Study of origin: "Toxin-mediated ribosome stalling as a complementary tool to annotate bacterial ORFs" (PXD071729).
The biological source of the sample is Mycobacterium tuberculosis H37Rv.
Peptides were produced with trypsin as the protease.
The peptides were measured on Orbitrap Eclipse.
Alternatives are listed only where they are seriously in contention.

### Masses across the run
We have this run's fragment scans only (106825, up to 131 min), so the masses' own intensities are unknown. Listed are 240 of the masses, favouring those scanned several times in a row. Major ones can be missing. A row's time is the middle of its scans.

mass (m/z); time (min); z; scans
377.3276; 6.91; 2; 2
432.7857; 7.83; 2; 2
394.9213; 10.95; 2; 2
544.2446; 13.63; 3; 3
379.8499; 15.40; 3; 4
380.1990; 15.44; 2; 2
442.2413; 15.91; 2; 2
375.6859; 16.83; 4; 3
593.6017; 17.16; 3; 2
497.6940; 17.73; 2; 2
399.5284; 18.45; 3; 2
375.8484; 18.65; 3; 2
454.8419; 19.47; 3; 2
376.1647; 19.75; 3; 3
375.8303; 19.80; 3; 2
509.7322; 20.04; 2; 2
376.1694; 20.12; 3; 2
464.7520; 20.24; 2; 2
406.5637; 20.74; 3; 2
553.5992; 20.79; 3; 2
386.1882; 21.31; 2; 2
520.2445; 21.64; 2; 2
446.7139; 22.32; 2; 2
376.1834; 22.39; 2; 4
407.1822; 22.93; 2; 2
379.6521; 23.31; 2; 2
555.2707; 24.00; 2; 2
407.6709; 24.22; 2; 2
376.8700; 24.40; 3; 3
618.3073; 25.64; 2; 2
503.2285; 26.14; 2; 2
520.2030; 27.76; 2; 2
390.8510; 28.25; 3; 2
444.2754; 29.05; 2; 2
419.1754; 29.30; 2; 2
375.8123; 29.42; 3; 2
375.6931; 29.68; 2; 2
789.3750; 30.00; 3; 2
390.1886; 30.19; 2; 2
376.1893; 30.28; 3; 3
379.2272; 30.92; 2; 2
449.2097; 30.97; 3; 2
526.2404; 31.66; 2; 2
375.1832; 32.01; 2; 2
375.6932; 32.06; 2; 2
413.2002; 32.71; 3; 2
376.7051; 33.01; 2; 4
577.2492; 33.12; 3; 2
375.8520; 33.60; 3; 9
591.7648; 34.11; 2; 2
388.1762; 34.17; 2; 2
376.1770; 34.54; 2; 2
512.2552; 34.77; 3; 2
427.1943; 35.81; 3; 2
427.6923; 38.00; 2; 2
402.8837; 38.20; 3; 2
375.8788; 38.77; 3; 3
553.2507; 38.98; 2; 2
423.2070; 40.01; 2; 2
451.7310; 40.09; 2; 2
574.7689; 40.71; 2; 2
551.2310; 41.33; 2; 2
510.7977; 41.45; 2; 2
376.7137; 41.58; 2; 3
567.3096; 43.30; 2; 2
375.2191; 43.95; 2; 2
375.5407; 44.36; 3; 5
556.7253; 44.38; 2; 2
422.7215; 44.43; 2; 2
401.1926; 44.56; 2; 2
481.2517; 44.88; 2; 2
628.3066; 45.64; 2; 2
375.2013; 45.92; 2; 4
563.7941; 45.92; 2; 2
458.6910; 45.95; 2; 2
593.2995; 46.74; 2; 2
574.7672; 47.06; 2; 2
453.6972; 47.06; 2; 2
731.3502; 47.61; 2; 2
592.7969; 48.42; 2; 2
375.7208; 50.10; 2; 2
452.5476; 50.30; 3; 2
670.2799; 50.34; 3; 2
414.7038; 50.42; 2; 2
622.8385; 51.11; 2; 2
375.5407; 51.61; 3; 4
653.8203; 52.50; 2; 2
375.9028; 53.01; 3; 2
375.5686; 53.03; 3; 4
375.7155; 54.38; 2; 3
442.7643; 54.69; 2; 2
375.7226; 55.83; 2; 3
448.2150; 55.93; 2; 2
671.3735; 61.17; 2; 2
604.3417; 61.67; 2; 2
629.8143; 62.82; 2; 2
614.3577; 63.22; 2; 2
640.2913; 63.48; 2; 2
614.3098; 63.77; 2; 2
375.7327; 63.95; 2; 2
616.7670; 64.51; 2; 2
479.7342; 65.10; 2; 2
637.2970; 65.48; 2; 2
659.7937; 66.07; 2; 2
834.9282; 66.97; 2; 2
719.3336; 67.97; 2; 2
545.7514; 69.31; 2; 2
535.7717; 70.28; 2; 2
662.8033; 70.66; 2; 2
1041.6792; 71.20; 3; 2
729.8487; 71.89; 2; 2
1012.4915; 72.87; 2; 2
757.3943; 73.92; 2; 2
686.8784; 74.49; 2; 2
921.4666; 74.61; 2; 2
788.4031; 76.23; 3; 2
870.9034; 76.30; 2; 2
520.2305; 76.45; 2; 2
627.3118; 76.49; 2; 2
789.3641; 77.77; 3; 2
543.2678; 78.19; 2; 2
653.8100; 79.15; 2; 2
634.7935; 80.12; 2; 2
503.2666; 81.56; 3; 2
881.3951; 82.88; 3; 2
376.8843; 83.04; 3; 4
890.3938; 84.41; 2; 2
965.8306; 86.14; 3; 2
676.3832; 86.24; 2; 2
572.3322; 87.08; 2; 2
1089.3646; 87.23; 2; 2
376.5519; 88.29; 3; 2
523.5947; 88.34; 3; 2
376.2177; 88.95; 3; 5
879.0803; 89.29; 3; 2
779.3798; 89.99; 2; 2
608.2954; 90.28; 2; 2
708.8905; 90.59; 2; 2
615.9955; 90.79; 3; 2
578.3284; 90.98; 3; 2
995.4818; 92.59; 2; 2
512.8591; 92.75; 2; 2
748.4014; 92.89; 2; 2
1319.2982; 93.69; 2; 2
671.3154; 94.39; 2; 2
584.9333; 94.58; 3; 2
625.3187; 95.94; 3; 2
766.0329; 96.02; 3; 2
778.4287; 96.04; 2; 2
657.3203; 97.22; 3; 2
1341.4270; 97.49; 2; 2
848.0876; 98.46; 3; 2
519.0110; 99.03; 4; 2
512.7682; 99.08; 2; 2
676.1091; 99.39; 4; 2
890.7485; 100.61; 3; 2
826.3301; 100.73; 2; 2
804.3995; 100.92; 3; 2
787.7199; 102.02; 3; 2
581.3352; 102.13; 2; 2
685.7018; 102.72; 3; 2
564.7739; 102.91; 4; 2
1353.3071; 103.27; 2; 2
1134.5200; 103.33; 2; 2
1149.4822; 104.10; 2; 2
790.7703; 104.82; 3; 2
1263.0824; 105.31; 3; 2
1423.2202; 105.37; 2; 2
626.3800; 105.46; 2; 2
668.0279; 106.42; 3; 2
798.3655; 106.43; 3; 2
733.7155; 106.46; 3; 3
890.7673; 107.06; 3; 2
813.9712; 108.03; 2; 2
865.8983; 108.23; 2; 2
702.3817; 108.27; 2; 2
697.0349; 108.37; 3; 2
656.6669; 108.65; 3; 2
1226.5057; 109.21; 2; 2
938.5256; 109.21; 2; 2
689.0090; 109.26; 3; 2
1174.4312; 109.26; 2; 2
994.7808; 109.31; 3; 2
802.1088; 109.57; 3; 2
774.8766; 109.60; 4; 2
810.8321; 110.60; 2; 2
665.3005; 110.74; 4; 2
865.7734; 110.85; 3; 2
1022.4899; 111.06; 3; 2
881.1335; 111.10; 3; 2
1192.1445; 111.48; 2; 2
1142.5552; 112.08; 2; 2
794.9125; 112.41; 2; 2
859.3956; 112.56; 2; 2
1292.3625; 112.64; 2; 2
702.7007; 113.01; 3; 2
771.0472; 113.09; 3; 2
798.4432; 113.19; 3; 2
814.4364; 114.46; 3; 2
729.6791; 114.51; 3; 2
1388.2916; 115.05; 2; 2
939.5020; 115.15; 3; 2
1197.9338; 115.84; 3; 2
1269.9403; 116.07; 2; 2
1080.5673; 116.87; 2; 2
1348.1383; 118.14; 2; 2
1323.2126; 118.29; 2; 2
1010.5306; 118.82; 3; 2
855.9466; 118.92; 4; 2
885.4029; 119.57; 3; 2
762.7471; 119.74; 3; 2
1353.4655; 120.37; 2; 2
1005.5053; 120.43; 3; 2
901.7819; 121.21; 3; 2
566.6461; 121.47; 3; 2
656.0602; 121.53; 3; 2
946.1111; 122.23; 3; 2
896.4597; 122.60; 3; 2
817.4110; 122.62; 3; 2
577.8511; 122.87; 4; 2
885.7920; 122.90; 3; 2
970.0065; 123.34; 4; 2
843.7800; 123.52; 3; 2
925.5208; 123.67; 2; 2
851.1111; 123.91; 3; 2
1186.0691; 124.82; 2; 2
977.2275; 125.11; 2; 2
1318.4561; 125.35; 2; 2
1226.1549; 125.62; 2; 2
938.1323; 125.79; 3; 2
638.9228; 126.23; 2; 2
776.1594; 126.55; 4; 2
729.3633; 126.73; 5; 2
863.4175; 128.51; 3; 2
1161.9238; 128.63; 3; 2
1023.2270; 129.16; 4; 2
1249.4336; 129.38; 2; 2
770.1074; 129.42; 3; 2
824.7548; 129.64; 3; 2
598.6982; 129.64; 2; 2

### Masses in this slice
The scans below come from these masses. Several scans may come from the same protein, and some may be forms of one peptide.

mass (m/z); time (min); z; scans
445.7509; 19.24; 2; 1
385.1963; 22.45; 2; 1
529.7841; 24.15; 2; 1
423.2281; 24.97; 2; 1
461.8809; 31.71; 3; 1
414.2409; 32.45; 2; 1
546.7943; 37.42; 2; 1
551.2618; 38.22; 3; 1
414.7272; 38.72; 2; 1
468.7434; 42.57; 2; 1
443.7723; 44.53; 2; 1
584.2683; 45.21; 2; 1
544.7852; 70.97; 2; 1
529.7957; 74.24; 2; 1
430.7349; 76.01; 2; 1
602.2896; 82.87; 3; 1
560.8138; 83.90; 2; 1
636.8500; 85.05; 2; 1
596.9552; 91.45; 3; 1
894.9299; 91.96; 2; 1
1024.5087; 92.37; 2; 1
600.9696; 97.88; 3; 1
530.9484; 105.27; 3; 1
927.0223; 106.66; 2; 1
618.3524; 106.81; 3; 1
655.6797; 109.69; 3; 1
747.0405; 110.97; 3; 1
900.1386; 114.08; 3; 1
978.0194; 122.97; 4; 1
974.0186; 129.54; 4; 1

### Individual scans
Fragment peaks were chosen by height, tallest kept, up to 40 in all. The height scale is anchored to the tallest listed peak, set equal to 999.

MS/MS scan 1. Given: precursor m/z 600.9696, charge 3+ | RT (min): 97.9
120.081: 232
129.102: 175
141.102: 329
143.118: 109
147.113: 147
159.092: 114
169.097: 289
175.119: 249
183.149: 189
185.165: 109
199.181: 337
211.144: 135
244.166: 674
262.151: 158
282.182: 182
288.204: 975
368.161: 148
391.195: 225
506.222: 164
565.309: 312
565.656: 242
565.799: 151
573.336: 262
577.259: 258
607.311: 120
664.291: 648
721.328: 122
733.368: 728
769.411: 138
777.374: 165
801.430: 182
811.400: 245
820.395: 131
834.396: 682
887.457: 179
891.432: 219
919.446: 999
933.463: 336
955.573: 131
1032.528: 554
Fragment annotation: 120.08 = F immonium, 129.10 = y1-18, 147.11 = y1, 244.17 = y2, 607.31 = y5, 721.33 = b7, 811.40 = y7, 820.40 = b8, 891.43 = b9
Peptide call: ADNSPHVVAVGFTFDPK (confidence 90%)
Likely also present: APLWC(cam)AVDLR, 2+, precursor 600.82. Ions: 169.10 = b2, 175.12 = y1, 282.18 = b3, 288.20 = y2, 573.34 = y5, 733.37 = y6, 919.45 = y7, 1032.53 = y8

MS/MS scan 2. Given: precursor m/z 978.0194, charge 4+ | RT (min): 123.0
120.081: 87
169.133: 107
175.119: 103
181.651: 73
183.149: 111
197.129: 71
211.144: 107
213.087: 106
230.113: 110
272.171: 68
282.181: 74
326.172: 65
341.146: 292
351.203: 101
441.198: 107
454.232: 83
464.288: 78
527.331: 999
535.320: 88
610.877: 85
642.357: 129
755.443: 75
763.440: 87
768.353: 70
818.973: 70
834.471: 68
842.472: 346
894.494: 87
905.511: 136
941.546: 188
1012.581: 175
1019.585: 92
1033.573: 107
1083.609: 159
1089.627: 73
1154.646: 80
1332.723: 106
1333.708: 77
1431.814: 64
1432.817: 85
Fragment annotation: 169.13 = internal-PV-28, 175.12 = y1, 183.15 = internal-PL-28, 197.13 = internal-PV, 211.14 = internal-PL, 213.09 = internal-DP, 282.18 = internal-LAP, 326.17 = internal-LDP, 341.15 = internal-PDQ, 351.20 = internal-PGPV, 454.23 = b5, 464.29 = internal-PGPVL, 527.33 = y5, 642.36 = y6, 755.44 = y7, 763.44 = b8, 834.47 = b9, 842.47 = y8, 905.51 = b10, 941.55 = y9, 1012.58 = y10, 1083.61 = y11, 1089.63 = b12, 1154.65 = y12, 1332.72 = b15
Peptide call: LGEPGPVLAALAAGDPDQLAPLLGNEM(ox)QAAAVSLDPALAR (confidence 90%)

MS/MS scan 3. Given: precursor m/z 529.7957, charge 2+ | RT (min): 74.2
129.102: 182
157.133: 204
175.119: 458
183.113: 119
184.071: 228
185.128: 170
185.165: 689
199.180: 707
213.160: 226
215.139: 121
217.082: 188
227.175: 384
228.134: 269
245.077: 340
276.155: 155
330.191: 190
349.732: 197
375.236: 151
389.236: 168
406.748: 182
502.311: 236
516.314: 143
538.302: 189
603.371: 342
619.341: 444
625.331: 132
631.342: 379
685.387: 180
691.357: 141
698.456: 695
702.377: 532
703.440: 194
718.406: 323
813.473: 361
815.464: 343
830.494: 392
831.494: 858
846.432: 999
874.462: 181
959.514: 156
Fragment annotation: 175.12 = y1, 185.17 = a2, 213.16 = b2, 516.31 = y4, 631.34 = y5, 702.38 = y6, 846.43 = y8, 959.51 = y9
Peptide call: VLGSADLLDR (confidence 99%)
Likely also present: AGVQVTLLEK, 2+, precursor 529.32. Ions: 228.13 = b3, 276.16 = y2, 389.24 = y3, 603.37 = y5, 830.49 = y7

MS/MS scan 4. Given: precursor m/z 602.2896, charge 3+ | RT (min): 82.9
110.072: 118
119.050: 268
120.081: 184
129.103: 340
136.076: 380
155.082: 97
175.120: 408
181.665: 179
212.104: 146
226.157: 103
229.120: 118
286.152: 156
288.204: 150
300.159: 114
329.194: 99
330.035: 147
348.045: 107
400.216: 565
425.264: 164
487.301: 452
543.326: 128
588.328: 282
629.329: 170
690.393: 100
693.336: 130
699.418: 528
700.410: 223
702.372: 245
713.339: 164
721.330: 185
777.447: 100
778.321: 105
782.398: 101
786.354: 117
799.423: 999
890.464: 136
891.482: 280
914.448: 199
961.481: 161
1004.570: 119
Fragment annotation: 110.07 = H immonium, 136.08 = Y immonium, 155.08 = internal-GP, 175.12 = y1, 212.10 = internal-PN, 229.12 = internal-LD, 286.15 = y4-17^2, 288.20 = y2, 300.16 = internal-ALD, 400.22 = y6^2, 425.26 = y3, 588.33 = y4, 702.37 = y5, 778.32 = b8, 782.40 = y6-17, 799.42 = y6, 914.45 = y7
Peptide call: YGPGM(ox)GQALDPNYHLR (confidence 99%)
Likely also present: DRNYTAPGGGQFTLPGR, 3+, precursor 602.97. Ions: 329.19 = y3, 543.33 = y5, 690.39 = y6, 721.33 = b6

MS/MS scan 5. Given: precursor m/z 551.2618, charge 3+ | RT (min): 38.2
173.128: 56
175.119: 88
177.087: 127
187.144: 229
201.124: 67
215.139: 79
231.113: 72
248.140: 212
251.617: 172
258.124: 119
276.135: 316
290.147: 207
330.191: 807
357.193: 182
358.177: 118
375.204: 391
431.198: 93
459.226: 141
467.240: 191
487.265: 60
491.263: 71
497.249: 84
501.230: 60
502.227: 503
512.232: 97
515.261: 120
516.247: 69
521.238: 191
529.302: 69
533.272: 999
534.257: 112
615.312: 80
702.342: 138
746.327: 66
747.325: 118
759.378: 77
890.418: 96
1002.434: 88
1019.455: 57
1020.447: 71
Fragment annotation: 175.12 = y1, 251.62 = y4^2, 290.15 = y2, 431.20 = b9-18^2, 502.23 = y4, 615.31 = y5, 702.34 = y6, 1019.46 = b11-18, 1020.45 = b11-17
Peptide call: QAAHPTTGDASLPDDR (confidence 90%)

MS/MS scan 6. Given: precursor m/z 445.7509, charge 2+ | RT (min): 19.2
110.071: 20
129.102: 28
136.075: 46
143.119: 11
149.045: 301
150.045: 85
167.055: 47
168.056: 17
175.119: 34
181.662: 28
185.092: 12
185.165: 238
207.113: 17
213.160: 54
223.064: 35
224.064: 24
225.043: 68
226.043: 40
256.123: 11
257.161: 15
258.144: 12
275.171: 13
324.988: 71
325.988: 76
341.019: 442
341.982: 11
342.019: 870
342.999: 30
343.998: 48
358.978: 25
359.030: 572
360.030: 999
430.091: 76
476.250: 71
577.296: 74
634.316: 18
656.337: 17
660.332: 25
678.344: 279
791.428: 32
Fragment annotation: 129.10 = y1-18, 185.17 = a2, 213.16 = b2, 257.16 = y2-18, 258.14 = y2-17, 275.17 = y2, 476.25 = y5, 577.30 = y6, 660.33 = y7-18, 678.34 = y7, 791.43 = y8
Peptide call: VITTGGSQK (confidence 99%)

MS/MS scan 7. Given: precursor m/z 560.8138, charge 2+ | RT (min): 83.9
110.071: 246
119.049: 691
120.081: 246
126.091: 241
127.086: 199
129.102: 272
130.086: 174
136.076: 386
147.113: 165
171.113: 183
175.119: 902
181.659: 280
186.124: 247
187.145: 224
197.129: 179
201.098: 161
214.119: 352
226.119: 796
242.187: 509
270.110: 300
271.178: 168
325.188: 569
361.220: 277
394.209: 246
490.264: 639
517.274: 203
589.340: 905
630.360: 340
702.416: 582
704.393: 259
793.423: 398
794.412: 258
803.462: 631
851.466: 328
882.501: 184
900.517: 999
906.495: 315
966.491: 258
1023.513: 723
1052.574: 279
Fragment annotation: 136.08 = Y immonium, 175.12 = y1, 186.12 = a2, 214.12 = b2, 490.26 = b4, 517.27 = y5, 630.36 = y6, 793.42 = y7, 906.50 = y8
Peptide call: VNLYLAVGDR picked at isotope +1 (confidence 99%)

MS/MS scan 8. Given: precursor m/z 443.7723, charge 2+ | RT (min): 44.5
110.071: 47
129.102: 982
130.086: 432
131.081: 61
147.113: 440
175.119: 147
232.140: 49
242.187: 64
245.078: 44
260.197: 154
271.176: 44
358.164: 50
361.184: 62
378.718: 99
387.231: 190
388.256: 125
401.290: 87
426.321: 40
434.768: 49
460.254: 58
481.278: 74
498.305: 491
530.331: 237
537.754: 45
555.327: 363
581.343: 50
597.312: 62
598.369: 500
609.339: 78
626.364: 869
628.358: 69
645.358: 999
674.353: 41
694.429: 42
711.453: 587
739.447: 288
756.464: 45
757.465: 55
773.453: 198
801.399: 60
Fragment annotation: 175.12 = y1, 242.19 = b2, 271.18 = y2-17, 358.16 = internal-DEL, 378.72 = y6-17^2, 387.23 = y6^2, 401.29 = y3, 434.77 = prec-18^2, 530.33 = y4, 645.36 = y5, 773.45 = y6
Peptide call: LKDELLR (confidence 99%)
Likely also present: RLIDGALK, 2+, precursor 443.28. Ions: 147.11 = y1, 260.20 = y2, 388.26 = y4, 498.31 = b4, 555.33 = b5, 626.36 = b6, 739.45 = b7

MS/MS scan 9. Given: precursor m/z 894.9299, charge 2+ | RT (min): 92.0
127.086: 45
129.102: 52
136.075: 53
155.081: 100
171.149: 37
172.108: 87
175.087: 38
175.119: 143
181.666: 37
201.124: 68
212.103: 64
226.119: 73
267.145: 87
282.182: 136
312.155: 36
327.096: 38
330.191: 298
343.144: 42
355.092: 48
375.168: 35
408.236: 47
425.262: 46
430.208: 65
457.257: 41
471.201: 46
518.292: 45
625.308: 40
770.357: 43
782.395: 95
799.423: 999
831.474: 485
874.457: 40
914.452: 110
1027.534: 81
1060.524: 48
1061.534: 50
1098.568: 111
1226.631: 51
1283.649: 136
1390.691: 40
Compared with scan 4, the neutral mass is about 16.00 Da lighter. Recurring here: that scan's y1, y3, y6 and y7.
Fragment annotation: 127.09 = internal-GP-28, 136.08 = Y immonium, 155.08 = internal-GP, 175.12 = y1, 212.10 = internal-PN, 343.14 = internal-GPGM, 375.17 = b4, 408.24 = y3-17, 425.26 = y3, 471.20 = internal-PGMGQ, 625.31 = internal-PNYHL, 782.40 = y6-17, 799.42 = y6, 914.45 = y7, 1027.53 = y8, 1098.57 = y9, 1226.63 = y10, 1283.65 = y11
Peptide call: YGPGMGQALDPNYHLR (confidence 99%)

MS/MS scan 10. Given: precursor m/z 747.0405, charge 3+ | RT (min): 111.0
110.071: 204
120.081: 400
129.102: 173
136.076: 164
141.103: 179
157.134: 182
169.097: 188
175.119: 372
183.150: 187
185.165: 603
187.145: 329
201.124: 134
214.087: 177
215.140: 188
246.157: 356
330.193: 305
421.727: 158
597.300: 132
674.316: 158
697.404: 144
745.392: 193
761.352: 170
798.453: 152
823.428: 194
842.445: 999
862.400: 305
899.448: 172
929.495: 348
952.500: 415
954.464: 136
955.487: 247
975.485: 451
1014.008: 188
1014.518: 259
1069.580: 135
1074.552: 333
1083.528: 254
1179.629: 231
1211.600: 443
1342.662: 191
Fragment annotation: 110.07 = H immonium, 175.12 = y1, 185.17 = a2, 246.16 = y2, 597.30 = y11-18^2, 674.32 = y6, 761.35 = y7, 823.43 = b16-17^2, 862.40 = y8, 899.45 = y17^2, 975.49 = y9, 1074.55 = y10, 1211.60 = y11, 1342.66 = y12
Peptide call: VLNDGLDAVMHVLTSPSEDAR (confidence 99%)

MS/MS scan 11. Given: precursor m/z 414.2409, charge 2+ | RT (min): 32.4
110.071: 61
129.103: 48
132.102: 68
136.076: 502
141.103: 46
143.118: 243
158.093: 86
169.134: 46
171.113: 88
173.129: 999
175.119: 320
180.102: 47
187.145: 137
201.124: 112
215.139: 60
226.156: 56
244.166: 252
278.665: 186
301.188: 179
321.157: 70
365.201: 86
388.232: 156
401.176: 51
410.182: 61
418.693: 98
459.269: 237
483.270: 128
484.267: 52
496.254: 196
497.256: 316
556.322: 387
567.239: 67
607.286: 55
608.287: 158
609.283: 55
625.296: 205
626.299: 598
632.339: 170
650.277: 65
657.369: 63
Fragment annotation: 143.12 = a2, 158.09 = y1-17, 171.11 = b2, 175.12 = y1, 244.17 = a3, 278.67 = y6^2, 388.23 = y4, 459.27 = y5, 556.32 = y6, 657.37 = y7
Peptide call: GITPAAAAR (confidence 99%)

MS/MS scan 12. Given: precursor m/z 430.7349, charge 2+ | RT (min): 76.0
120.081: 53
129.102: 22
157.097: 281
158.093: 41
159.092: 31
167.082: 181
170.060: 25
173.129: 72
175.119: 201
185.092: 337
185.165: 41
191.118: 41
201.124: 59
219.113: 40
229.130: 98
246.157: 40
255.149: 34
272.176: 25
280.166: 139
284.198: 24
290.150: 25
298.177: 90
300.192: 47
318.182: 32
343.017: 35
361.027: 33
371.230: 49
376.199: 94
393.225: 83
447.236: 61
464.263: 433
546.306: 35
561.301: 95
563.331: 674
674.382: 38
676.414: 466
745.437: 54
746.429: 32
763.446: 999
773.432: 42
Fragment annotation: 158.09 = y1-17, 159.09 = W immonium, 175.12 = y1, 272.18 = a2, 561.30 = y5, 674.38 = y6
Peptide call: WLSLEGR (confidence 90%)

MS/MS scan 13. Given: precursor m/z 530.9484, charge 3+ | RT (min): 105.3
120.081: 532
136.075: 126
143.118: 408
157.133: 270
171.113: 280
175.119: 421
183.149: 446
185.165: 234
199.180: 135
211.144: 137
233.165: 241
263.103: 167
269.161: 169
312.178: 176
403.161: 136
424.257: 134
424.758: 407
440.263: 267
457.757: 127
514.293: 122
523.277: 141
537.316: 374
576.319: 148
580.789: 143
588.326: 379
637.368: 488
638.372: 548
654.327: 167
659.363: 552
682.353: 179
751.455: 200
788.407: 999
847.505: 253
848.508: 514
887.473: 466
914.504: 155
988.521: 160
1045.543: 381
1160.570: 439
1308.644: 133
Fragment annotation: 120.08 = F immonium, 136.08 = Y immonium, 143.12 = a2, 171.11 = b2, 175.12 = y1, 263.10 = internal-FD, 312.18 = y2, 523.28 = y9^2, 580.79 = y10^2, 588.33 = y4, 654.33 = y11^2, 659.36 = y5, 788.41 = y6, 887.47 = y7, 988.52 = y8, 1045.54 = y9, 1160.57 = y10
Peptide call: VAIFDGTVEAYLHR (confidence 99%)

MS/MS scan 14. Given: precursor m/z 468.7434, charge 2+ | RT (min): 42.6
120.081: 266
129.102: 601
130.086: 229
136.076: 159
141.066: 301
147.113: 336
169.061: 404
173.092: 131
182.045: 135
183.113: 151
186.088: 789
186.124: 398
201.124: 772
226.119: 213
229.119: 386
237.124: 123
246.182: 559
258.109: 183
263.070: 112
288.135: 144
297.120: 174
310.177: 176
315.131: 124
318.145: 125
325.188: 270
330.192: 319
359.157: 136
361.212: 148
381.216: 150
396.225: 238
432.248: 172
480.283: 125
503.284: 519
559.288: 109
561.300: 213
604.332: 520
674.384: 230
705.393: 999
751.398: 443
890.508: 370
Fragment annotation: 120.08 = F immonium, 129.10 = y1-18, 130.09 = y1-17, 147.11 = y1, 169.06 = b2-17, 186.09 = b2, 246.18 = y2, 258.11 = internal-AAD, 359.16 = internal-TAAD, 361.21 = y3, 432.25 = y4, 503.28 = y5, 604.33 = y6, 751.40 = y7
Peptide call: ANFTAADVK (confidence 99%)

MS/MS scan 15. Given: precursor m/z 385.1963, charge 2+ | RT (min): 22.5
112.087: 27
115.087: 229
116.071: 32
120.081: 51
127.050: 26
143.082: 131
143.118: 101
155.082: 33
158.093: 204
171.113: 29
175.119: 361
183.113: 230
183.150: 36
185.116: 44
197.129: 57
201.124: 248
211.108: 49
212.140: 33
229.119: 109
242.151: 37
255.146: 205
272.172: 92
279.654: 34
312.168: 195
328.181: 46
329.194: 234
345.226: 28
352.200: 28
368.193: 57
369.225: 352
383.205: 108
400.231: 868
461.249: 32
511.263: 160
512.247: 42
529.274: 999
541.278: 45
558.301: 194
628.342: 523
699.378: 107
Fragment annotation: 112.09 = R-17 immonium, 158.09 = y1-17, 175.12 = y1, 201.12 = a2, 211.11 = b2-18, 229.12 = b2, 255.15 = y2-17, 272.17 = y2, 352.20 = y3-17, 369.23 = y3, 541.28 = y5
Peptide call: EVGDPPR (confidence 95%)
Likely also present: AAVEAGPR, 2+, precursor 385.71. Ions: 143.08 = b2, 242.15 = b3, 329.19 = y3, 400.23 = y4, 529.27 = y5, 628.34 = y6, 699.38 = y7

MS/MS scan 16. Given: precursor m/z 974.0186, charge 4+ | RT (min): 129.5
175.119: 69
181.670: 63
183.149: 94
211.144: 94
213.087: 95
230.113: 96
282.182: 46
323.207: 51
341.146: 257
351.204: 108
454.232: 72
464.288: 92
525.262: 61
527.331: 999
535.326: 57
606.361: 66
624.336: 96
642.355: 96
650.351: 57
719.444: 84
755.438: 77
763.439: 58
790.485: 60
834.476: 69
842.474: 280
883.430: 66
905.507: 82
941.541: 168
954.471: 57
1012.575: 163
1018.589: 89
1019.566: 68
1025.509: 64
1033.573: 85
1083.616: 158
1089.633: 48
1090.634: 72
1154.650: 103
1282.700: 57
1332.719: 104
Against scan 2, the neutral mass is about 16.00 Da lighter. Shared peaks include scan 2's y5, y6, y7, y8, y9, y10, y11 and y12.
Fragment annotation: 175.12 = y1, 183.15 = internal-PL-28, 211.14 = internal-PL, 213.09 = internal-DP, 282.18 = internal-LAP, 341.15 = internal-PDQ, 351.20 = internal-PGPV, 454.23 = b5, 464.29 = internal-PGPVL, 527.33 = y5, 535.33 = internal-PGPVLA, 624.34 = y6-18, 642.36 = y6, 650.35 = b7, 755.44 = y7, 763.44 = b8, 834.48 = b9, 842.47 = y8, 905.51 = b10, 941.54 = y9, 1012.58 = y10, 1018.59 = b11, 1083.62 = y11, 1089.63 = b12, 1154.65 = y12, 1282.70 = y13, 1332.72 = b15
Peptide call: LGEPGPVLAALAAGDPDQLAPLLGNEMQAAAVSLDPALAR (confidence 90%)

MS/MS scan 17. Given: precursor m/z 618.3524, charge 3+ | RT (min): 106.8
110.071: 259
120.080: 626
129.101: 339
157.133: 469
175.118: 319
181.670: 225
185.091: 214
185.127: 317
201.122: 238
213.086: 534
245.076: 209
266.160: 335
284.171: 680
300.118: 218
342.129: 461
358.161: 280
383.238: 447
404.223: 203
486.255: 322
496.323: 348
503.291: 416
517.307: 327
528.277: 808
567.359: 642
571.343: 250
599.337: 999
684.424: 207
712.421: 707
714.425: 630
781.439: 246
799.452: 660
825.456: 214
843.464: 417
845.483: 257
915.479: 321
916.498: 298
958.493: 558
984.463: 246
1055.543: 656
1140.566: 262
Fragment annotation: 157.13 = a2, 175.12 = y1, 185.13 = b2, 404.22 = y4, 503.29 = y5, 915.48 = y9
Peptide call: ALLSPLLTEPDTVVSAAR (confidence 90%)

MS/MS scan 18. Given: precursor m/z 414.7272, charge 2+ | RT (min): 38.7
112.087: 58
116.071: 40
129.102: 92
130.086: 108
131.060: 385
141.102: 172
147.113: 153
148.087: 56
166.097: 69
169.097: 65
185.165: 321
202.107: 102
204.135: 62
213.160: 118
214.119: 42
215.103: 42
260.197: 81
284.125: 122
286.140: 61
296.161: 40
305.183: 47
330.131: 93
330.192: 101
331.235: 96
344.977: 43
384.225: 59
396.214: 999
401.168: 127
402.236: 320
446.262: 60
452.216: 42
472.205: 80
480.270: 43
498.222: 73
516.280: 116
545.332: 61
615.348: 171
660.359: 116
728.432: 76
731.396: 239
Fragment annotation: 129.10 = y1-18, 130.09 = y1-17, 141.10 = a2, 147.11 = y1, 169.10 = b2, 260.20 = y2, 284.13 = b3, 286.14 = internal-ADV, 330.13 = internal-DVD, 331.24 = y3, 401.17 = internal-ADVD, 446.26 = y4, 498.22 = b5, 545.33 = y5, 660.36 = y6, 731.40 = y7
Peptide call: PADVDALK (confidence 99%)

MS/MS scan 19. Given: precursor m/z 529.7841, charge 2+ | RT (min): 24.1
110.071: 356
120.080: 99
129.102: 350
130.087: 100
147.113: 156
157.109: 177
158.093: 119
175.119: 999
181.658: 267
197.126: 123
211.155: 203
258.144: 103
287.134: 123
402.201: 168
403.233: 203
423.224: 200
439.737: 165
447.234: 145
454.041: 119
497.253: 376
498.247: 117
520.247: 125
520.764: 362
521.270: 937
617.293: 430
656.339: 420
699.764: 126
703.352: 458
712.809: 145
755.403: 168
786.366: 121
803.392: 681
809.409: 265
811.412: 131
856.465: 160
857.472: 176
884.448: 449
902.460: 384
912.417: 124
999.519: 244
Fragment annotation: 157.11 = y1-18, 158.09 = y1-17, 175.12 = y1, 287.13 = y2-17, 402.20 = y7^2, 403.23 = y3, 521.27 = prec-17^2, 656.34 = b6, 755.40 = b7, 786.37 = y7-17, 803.39 = y7, 884.45 = b8, 902.46 = y8
Peptide call: RVPSSEVER (confidence 99%)

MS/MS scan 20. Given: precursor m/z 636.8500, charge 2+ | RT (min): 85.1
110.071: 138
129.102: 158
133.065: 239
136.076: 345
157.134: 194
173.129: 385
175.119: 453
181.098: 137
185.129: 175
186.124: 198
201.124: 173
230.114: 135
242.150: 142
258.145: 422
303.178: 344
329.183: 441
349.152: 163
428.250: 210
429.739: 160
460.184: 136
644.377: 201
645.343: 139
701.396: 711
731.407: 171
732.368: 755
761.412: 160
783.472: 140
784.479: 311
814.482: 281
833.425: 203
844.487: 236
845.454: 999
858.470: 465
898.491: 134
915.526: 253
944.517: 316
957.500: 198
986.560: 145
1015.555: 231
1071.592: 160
Fragment annotation: 175.12 = y1, 242.15 = internal-GLA, 258.15 = b3, 303.18 = y3, 329.18 = b4, 428.25 = b5, 732.37 = y7, 845.45 = y8, 944.52 = y9, 1015.56 = y10
Peptide call: SGLAVLSQVDGAR (confidence 99%)
Likely also present: LATAASIDLAVAR, 2+, precursor 636.37. Ions: 185.13 = b2, 644.38 = y6, 844.49 = y8, 915.53 = y9, 986.56 = y10

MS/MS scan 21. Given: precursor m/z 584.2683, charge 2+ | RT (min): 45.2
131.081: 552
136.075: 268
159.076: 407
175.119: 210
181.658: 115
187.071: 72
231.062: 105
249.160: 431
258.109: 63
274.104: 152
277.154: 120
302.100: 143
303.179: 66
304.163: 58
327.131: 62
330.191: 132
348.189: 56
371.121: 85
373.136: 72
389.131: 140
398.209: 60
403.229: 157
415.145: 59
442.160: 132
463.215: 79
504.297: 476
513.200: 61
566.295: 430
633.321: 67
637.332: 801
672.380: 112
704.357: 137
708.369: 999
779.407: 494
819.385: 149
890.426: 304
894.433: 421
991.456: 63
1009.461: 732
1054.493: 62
Fragment annotation: 131.08 = a2, 136.08 = Y immonium, 159.08 = b2, 175.12 = y1, 187.07 = internal-AD, 231.06 = internal-DD, 258.11 = internal-DAA, 274.10 = b3, 302.10 = internal-ADD, 304.16 = y2, 371.12 = b4-18, 373.14 = internal-ADDA, 389.13 = b4, 403.23 = y3, 442.16 = b5-18, 513.20 = b6-18, 566.30 = y4, 637.33 = y5, 708.37 = y6, 779.41 = y7, 894.43 = y8, 991.46 = y9-18, 1009.46 = y9
Peptide call: SADDAAAYVER (confidence 99%)
Likely also present: LYADAGLDNSK, 2+, precursor 583.79. Ions: 277.15 = b2, 348.19 = y3, 463.22 = y4, 633.32 = y6, 704.36 = y7, 819.39 = b8, 890.43 = y9

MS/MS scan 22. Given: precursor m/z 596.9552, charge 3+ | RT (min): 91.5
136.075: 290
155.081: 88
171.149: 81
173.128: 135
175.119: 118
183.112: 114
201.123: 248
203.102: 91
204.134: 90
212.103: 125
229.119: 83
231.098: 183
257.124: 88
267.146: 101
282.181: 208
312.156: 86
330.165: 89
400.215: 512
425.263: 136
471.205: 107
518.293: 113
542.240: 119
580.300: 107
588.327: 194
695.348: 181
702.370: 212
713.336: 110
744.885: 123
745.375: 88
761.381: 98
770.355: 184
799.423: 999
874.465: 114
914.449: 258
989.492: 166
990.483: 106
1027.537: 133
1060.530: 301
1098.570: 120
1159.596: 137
The same neutral mass as scan 9, in a different charge state. Recurring here: scan 9's y1, y3, y6, y7, y8 and y9.
Fragment annotation: 136.08 = Y immonium, 155.08 = internal-GP, 175.12 = y1, 212.10 = internal-PN, 229.12 = internal-LD, 257.12 = internal-GQA, 400.22 = y6^2, 425.26 = y3, 471.21 = internal-PGMGQ, 542.24 = internal-PGMGQA, 588.33 = y4, 702.37 = y5, 799.42 = y6, 914.45 = y7, 1027.54 = y8, 1098.57 = y9
Peptide call: YGPGMGQALDPNYHLR (confidence 99%)
Likely also present: LSVVTEVADIQDKGEGK, 3+, precursor 596.65. Ions: 201.12 = b2, 204.13 = y2, 518.29 = y5, 761.38 = y7, 874.47 = y8, 989.49 = y9, 1060.53 = y10, 1159.60 = y11

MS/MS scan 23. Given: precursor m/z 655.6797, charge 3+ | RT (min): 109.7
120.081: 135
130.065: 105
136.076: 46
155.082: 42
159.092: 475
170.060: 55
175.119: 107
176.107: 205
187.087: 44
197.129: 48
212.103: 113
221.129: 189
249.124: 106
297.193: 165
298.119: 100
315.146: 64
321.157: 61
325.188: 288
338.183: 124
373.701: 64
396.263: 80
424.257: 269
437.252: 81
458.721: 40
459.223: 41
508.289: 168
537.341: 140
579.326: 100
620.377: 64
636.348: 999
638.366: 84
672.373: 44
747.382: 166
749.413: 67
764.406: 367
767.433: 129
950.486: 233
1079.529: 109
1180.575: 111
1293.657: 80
Fragment annotation: 120.08 = F immonium, 136.08 = Y immonium, 155.08 = internal-PG, 159.09 = W immonium, 175.12 = y1, 212.10 = internal-PGG, 221.13 = a2, 249.12 = b2, 315.15 = internal-WQ, 321.16 = y2-17, 325.19 = internal-PGGL, 338.18 = y2, 424.26 = internal-PGGLV, 437.25 = y3, 508.29 = y4, 537.34 = internal-PGGLVL, 579.33 = y5, 636.35 = y6, 672.37 = b7, 747.38 = y7-17, 764.41 = y7, 950.49 = y8, 1079.53 = y9, 1180.58 = y10, 1293.66 = y11
Peptide call: FTPGGLVLTEWQGAAVYR (confidence 99%)

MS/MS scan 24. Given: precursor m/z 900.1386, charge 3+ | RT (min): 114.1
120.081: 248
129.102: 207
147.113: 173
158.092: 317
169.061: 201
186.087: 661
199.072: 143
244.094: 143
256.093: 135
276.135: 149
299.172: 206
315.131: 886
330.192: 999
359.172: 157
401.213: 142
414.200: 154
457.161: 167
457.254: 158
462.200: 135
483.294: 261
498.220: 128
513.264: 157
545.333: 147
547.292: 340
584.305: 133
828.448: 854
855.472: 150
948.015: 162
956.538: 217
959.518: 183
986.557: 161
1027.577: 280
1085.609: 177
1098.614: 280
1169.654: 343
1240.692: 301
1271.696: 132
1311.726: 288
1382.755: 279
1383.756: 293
Fragment annotation: 120.08 = F immonium, 129.10 = y1-18, 147.11 = y1, 158.09 = a2, 169.06 = b2-17, 186.09 = b2, 244.09 = internal-DQ, 276.14 = internal-FQ, 315.13 = b3, 414.20 = internal-ADQV, 462.20 = b4, 498.22 = internal-PADVD, 545.33 = y5, 828.45 = y8, 948.02 = y20^2, 956.54 = y9, 1027.58 = y10, 1098.61 = y11, 1169.65 = y12, 1240.69 = y13, 1311.73 = y14, 1382.76 = y15, 1383.76 = y15 13C
Peptide call: NAEFQTLADQVVAAAAAAKPADVDALK (confidence 99%)

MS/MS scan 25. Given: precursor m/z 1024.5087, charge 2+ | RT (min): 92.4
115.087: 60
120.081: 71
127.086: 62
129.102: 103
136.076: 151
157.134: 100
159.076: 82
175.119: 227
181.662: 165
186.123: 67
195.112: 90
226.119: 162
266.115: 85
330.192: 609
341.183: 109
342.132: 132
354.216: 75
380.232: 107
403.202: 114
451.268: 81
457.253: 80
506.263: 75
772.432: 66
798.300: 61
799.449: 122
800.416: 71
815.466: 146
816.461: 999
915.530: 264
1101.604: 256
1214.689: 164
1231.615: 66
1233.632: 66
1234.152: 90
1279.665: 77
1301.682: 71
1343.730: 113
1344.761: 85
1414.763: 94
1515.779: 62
Fragment annotation: 159.08 = b2, 175.12 = y1, 816.46 = y8, 915.53 = y9, 1101.60 = y10, 1214.69 = y11, 1343.73 = y12, 1414.76 = y13
Peptide call: SASDGNTAELWVPTGSVTVR picked at isotope +1 (confidence 90%)

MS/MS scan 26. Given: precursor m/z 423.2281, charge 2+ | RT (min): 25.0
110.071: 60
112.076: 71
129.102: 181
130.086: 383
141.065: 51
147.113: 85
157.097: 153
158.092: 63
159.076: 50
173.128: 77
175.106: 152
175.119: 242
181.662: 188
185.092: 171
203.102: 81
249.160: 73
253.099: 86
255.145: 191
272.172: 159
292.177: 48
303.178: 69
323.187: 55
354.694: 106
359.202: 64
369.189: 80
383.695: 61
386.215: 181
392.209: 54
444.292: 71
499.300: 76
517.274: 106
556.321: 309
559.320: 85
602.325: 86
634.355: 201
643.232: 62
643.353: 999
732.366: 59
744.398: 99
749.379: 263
Against scan 20, the neutral mass is about 427.24 Da lighter. The peaks in common include that scan's y1, y3 and y7. Moved by the same mass: scan 20's y9 to 517.27 (y5 here).
Fragment annotation: 158.09 = y1-17, 173.13 = a2, 175.12 = y1, 303.18 = y3, 517.27 = y5, 732.37 = y7
Peptide call: LSQVDGAR (confidence 90%)

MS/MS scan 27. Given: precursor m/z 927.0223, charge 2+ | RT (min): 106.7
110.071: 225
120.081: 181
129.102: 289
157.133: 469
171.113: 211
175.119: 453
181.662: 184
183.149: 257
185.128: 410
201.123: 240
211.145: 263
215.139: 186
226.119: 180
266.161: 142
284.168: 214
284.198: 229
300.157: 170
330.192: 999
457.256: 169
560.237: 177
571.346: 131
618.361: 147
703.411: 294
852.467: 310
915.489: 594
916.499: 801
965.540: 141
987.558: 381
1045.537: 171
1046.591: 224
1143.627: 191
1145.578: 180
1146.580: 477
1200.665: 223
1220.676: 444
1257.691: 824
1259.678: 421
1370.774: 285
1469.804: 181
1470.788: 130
Same neutral mass as scan 17, in a different charge state and at about the same time. Shared peaks include scan 17's b2, y1 and y9.
Fragment annotation: 157.13 = a2, 175.12 = y1, 185.13 = b2, 703.41 = y7, 915.49 = y9, 1145.58 = y11
Peptide call: ALLSPLLTEPDTVVSAAR (confidence 90%)
Likely also present: ALVAELGGGVAANITSIAAR, 2+, precursor 927.53. Ions: 284.20 = b3, 618.36 = y6, 987.56 = y10, 1200.67 = y13, 1257.69 = y14, 1370.77 = y15

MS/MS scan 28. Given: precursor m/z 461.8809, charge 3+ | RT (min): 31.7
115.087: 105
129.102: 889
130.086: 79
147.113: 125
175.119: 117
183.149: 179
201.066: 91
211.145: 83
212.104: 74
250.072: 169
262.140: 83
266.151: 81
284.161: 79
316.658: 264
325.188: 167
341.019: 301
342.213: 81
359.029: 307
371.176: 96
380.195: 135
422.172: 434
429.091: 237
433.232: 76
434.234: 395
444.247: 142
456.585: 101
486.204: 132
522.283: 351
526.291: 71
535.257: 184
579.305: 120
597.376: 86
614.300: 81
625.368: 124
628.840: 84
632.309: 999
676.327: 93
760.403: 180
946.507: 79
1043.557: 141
Fragment annotation: 175.12 = y1
Peptide call: GEM(ox)VC(cam)VHVGSHR (confidence 50%)
Likely also present: KVNPSVKPIC(cam)DK, 3+, precursor 462.26. Ions: 147.11 = y1, 262.14 = y2, 342.21 = b3, 422.17 = y3, 535.26 = y4, 625.37 = b6, 632.31 = y5, 760.40 = y6, 946.51 = y8, 1043.56 = y9

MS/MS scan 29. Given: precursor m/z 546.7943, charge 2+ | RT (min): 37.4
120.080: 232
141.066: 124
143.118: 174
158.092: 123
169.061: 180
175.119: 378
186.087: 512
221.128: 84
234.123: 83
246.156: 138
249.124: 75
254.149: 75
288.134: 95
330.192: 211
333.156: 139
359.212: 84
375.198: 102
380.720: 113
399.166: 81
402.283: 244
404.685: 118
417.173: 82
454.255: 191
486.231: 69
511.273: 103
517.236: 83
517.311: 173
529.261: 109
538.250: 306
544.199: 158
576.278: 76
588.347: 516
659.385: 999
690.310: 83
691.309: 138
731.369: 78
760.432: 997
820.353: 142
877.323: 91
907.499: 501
Against scan 14, this peptide measures about 156.10 Da heavier. Recurring here: scan 14's b2. Shifted by that mass: that scan's y2 to 402.28 (y3 here), y3 to 517.31 (y4 here), y4 to 588.35 (y5 here), y5 to 659.39 (y6 here), y6 to 760.43 (y7 here).
Fragment annotation: 120.08 = F immonium, 158.09 = a2, 169.06 = b2-17, 175.12 = y1, 186.09 = b2, 221.13 = internal-FT-28, 249.12 = internal-FT, 330.19 = y6^2, 333.16 = b3, 380.72 = y7^2, 402.28 = y3, 417.17 = b4-17, 454.26 = y8^2, 511.27 = y9^2, 517.31 = y4, 576.28 = b6, 588.35 = y5, 659.39 = y6, 691.31 = b7, 760.43 = y7, 907.50 = y8
Peptide call: ANFTAADVKR (confidence 99%)

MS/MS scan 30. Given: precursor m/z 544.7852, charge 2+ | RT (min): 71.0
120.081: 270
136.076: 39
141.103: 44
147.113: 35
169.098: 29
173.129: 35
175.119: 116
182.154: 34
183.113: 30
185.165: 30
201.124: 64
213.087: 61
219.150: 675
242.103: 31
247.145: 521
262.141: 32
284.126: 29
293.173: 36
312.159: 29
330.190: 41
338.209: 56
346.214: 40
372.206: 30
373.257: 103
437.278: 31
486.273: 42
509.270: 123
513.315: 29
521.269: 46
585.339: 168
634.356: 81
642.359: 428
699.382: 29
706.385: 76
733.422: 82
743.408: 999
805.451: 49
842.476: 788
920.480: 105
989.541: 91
Fragment annotation: 141.10 = a2, 147.11 = y1, 169.10 = b2, 262.14 = y2, 284.13 = b3, 509.27 = y9^2, 706.39 = y6, 805.45 = y7, 920.48 = y8
Peptide call: APDVSIMIDK (confidence 90%)
Likely also present: VFVTGPDVVR, 2+, precursor 544.81. Ions: 175.12 = y1, 247.15 = b2, 346.21 = b3, 373.26 = y3, 585.34 = y5, 642.36 = y6, 743.41 = y7, 842.48 = y8, 989.54 = y9

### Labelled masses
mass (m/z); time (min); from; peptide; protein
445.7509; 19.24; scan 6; VITTGGSQK; Rv2074
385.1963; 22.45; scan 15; EVGDPPR; ispE
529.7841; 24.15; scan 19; RVPSSEVER; Possible transcriptional regulatory protein (O53807)
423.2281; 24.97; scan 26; LSQVDGAR; Rv2074
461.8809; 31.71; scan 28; GEM(ox)VC(cam)VHVGSHR (uncertain); Possible transcriptional regulatory protein (O53807), if the peptide is right
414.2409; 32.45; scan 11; GITPAAAAR; Rv0953c
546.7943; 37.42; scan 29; ANFTAADVKR; tsf
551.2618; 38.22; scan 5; QAAHPTTGDASLPDDR; Rv0953c
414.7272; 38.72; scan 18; PADVDALK; tsf
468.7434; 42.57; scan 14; ANFTAADVK; tsf
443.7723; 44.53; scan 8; LKDELLR; Conserved protein (O53842)
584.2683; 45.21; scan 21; SADDAAAYVER; Rv0953c
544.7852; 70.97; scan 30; APDVSIMIDK; ispE
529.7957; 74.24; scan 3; VLGSADLLDR; Rv2074
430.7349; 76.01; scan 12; WLSLEGR; Rv2074
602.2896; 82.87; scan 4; YGPGM(ox)GQALDPNYHLR; Conserved protein (O53842)
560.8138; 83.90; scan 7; VNLYLAVGDR picked at isotope +1; ispE
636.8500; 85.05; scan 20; SGLAVLSQVDGAR; Rv2074
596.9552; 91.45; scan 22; YGPGMGQALDPNYHLR; Conserved protein (O53842)
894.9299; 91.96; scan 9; YGPGMGQALDPNYHLR; Conserved protein (O53842)
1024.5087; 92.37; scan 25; SASDGNTAELWVPTGSVTVR picked at isotope +1; ispE
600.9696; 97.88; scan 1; ADNSPHVVAVGFTFDPK; Rv2074
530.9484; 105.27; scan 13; VAIFDGTVEAYLHR; tsf
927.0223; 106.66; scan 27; ALLSPLLTEPDTVVSAAR; Possible transcriptional regulatory protein (O53807)
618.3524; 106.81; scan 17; ALLSPLLTEPDTVVSAAR; Possible transcriptional regulatory protein (O53807)
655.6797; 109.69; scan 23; FTPGGLVLTEWQGAAVYR; Conserved protein (O53842)
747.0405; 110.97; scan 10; VLNDGLDAVMHVLTSPSEDAR; Possible transcriptional regulatory protein (O53807)
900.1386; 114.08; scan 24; NAEFQTLADQVVAAAAAAKPADVDALK; tsf
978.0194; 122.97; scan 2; LGEPGPVLAALAAGDPDQLAPLLGNEM(ox)QAAAVSLDPALAR; ispE
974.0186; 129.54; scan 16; LGEPGPVLAALAAGDPDQLAPLLGNEMQAAAVSLDPALAR; ispE

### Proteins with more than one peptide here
- Scans 1, 3, 6, 12, 20 and 26: 6 peptides of F420H(2)-dependent biliverdin reductase (Rv2074, P9WLL7). These scans cover residues 31-47, 53-61, 68-87 and 127-136 of its 137 residues.
- Scans 2, 7, 15, 16, 25 and 30: 5 peptides of 4-diphosphocytidyl-2-C-methyl-D-erythritol kinase (ispE, P9WKG7). These scans cover residues 2-21, 26-35, 98-107 and 205-251 of its 318 residues.
- Scans 4, 8, 9, 22 and 23: 3 peptides of Conserved protein (Rv0831c, O53842). These scans cover residues 163-180, 192-207 and 264-270 of its 271 residues.
- Scans 5, 11 and 21: 3 peptides of Uncharacterized protein Rv0953c (Rv0953c, P9WKN5). These scans cover residues 13-21, 44-59 and 263-273 of its 282 residues.
- Scans 10, 17, 19 and 27: 3 peptides of Possible transcriptional regulatory protein (Rv0744c, O53807). These scans cover residues 40-48, 67-84 and 110-130 of its 168 residues. Scan 28 may belong here too.
- Scans 13, 14, 18, 24 and 29: 5 peptides of Elongation factor Ts (tsf, P9WNM1). These scans cover residues 2-11, 82-108 and 137-150 of its 271 residues.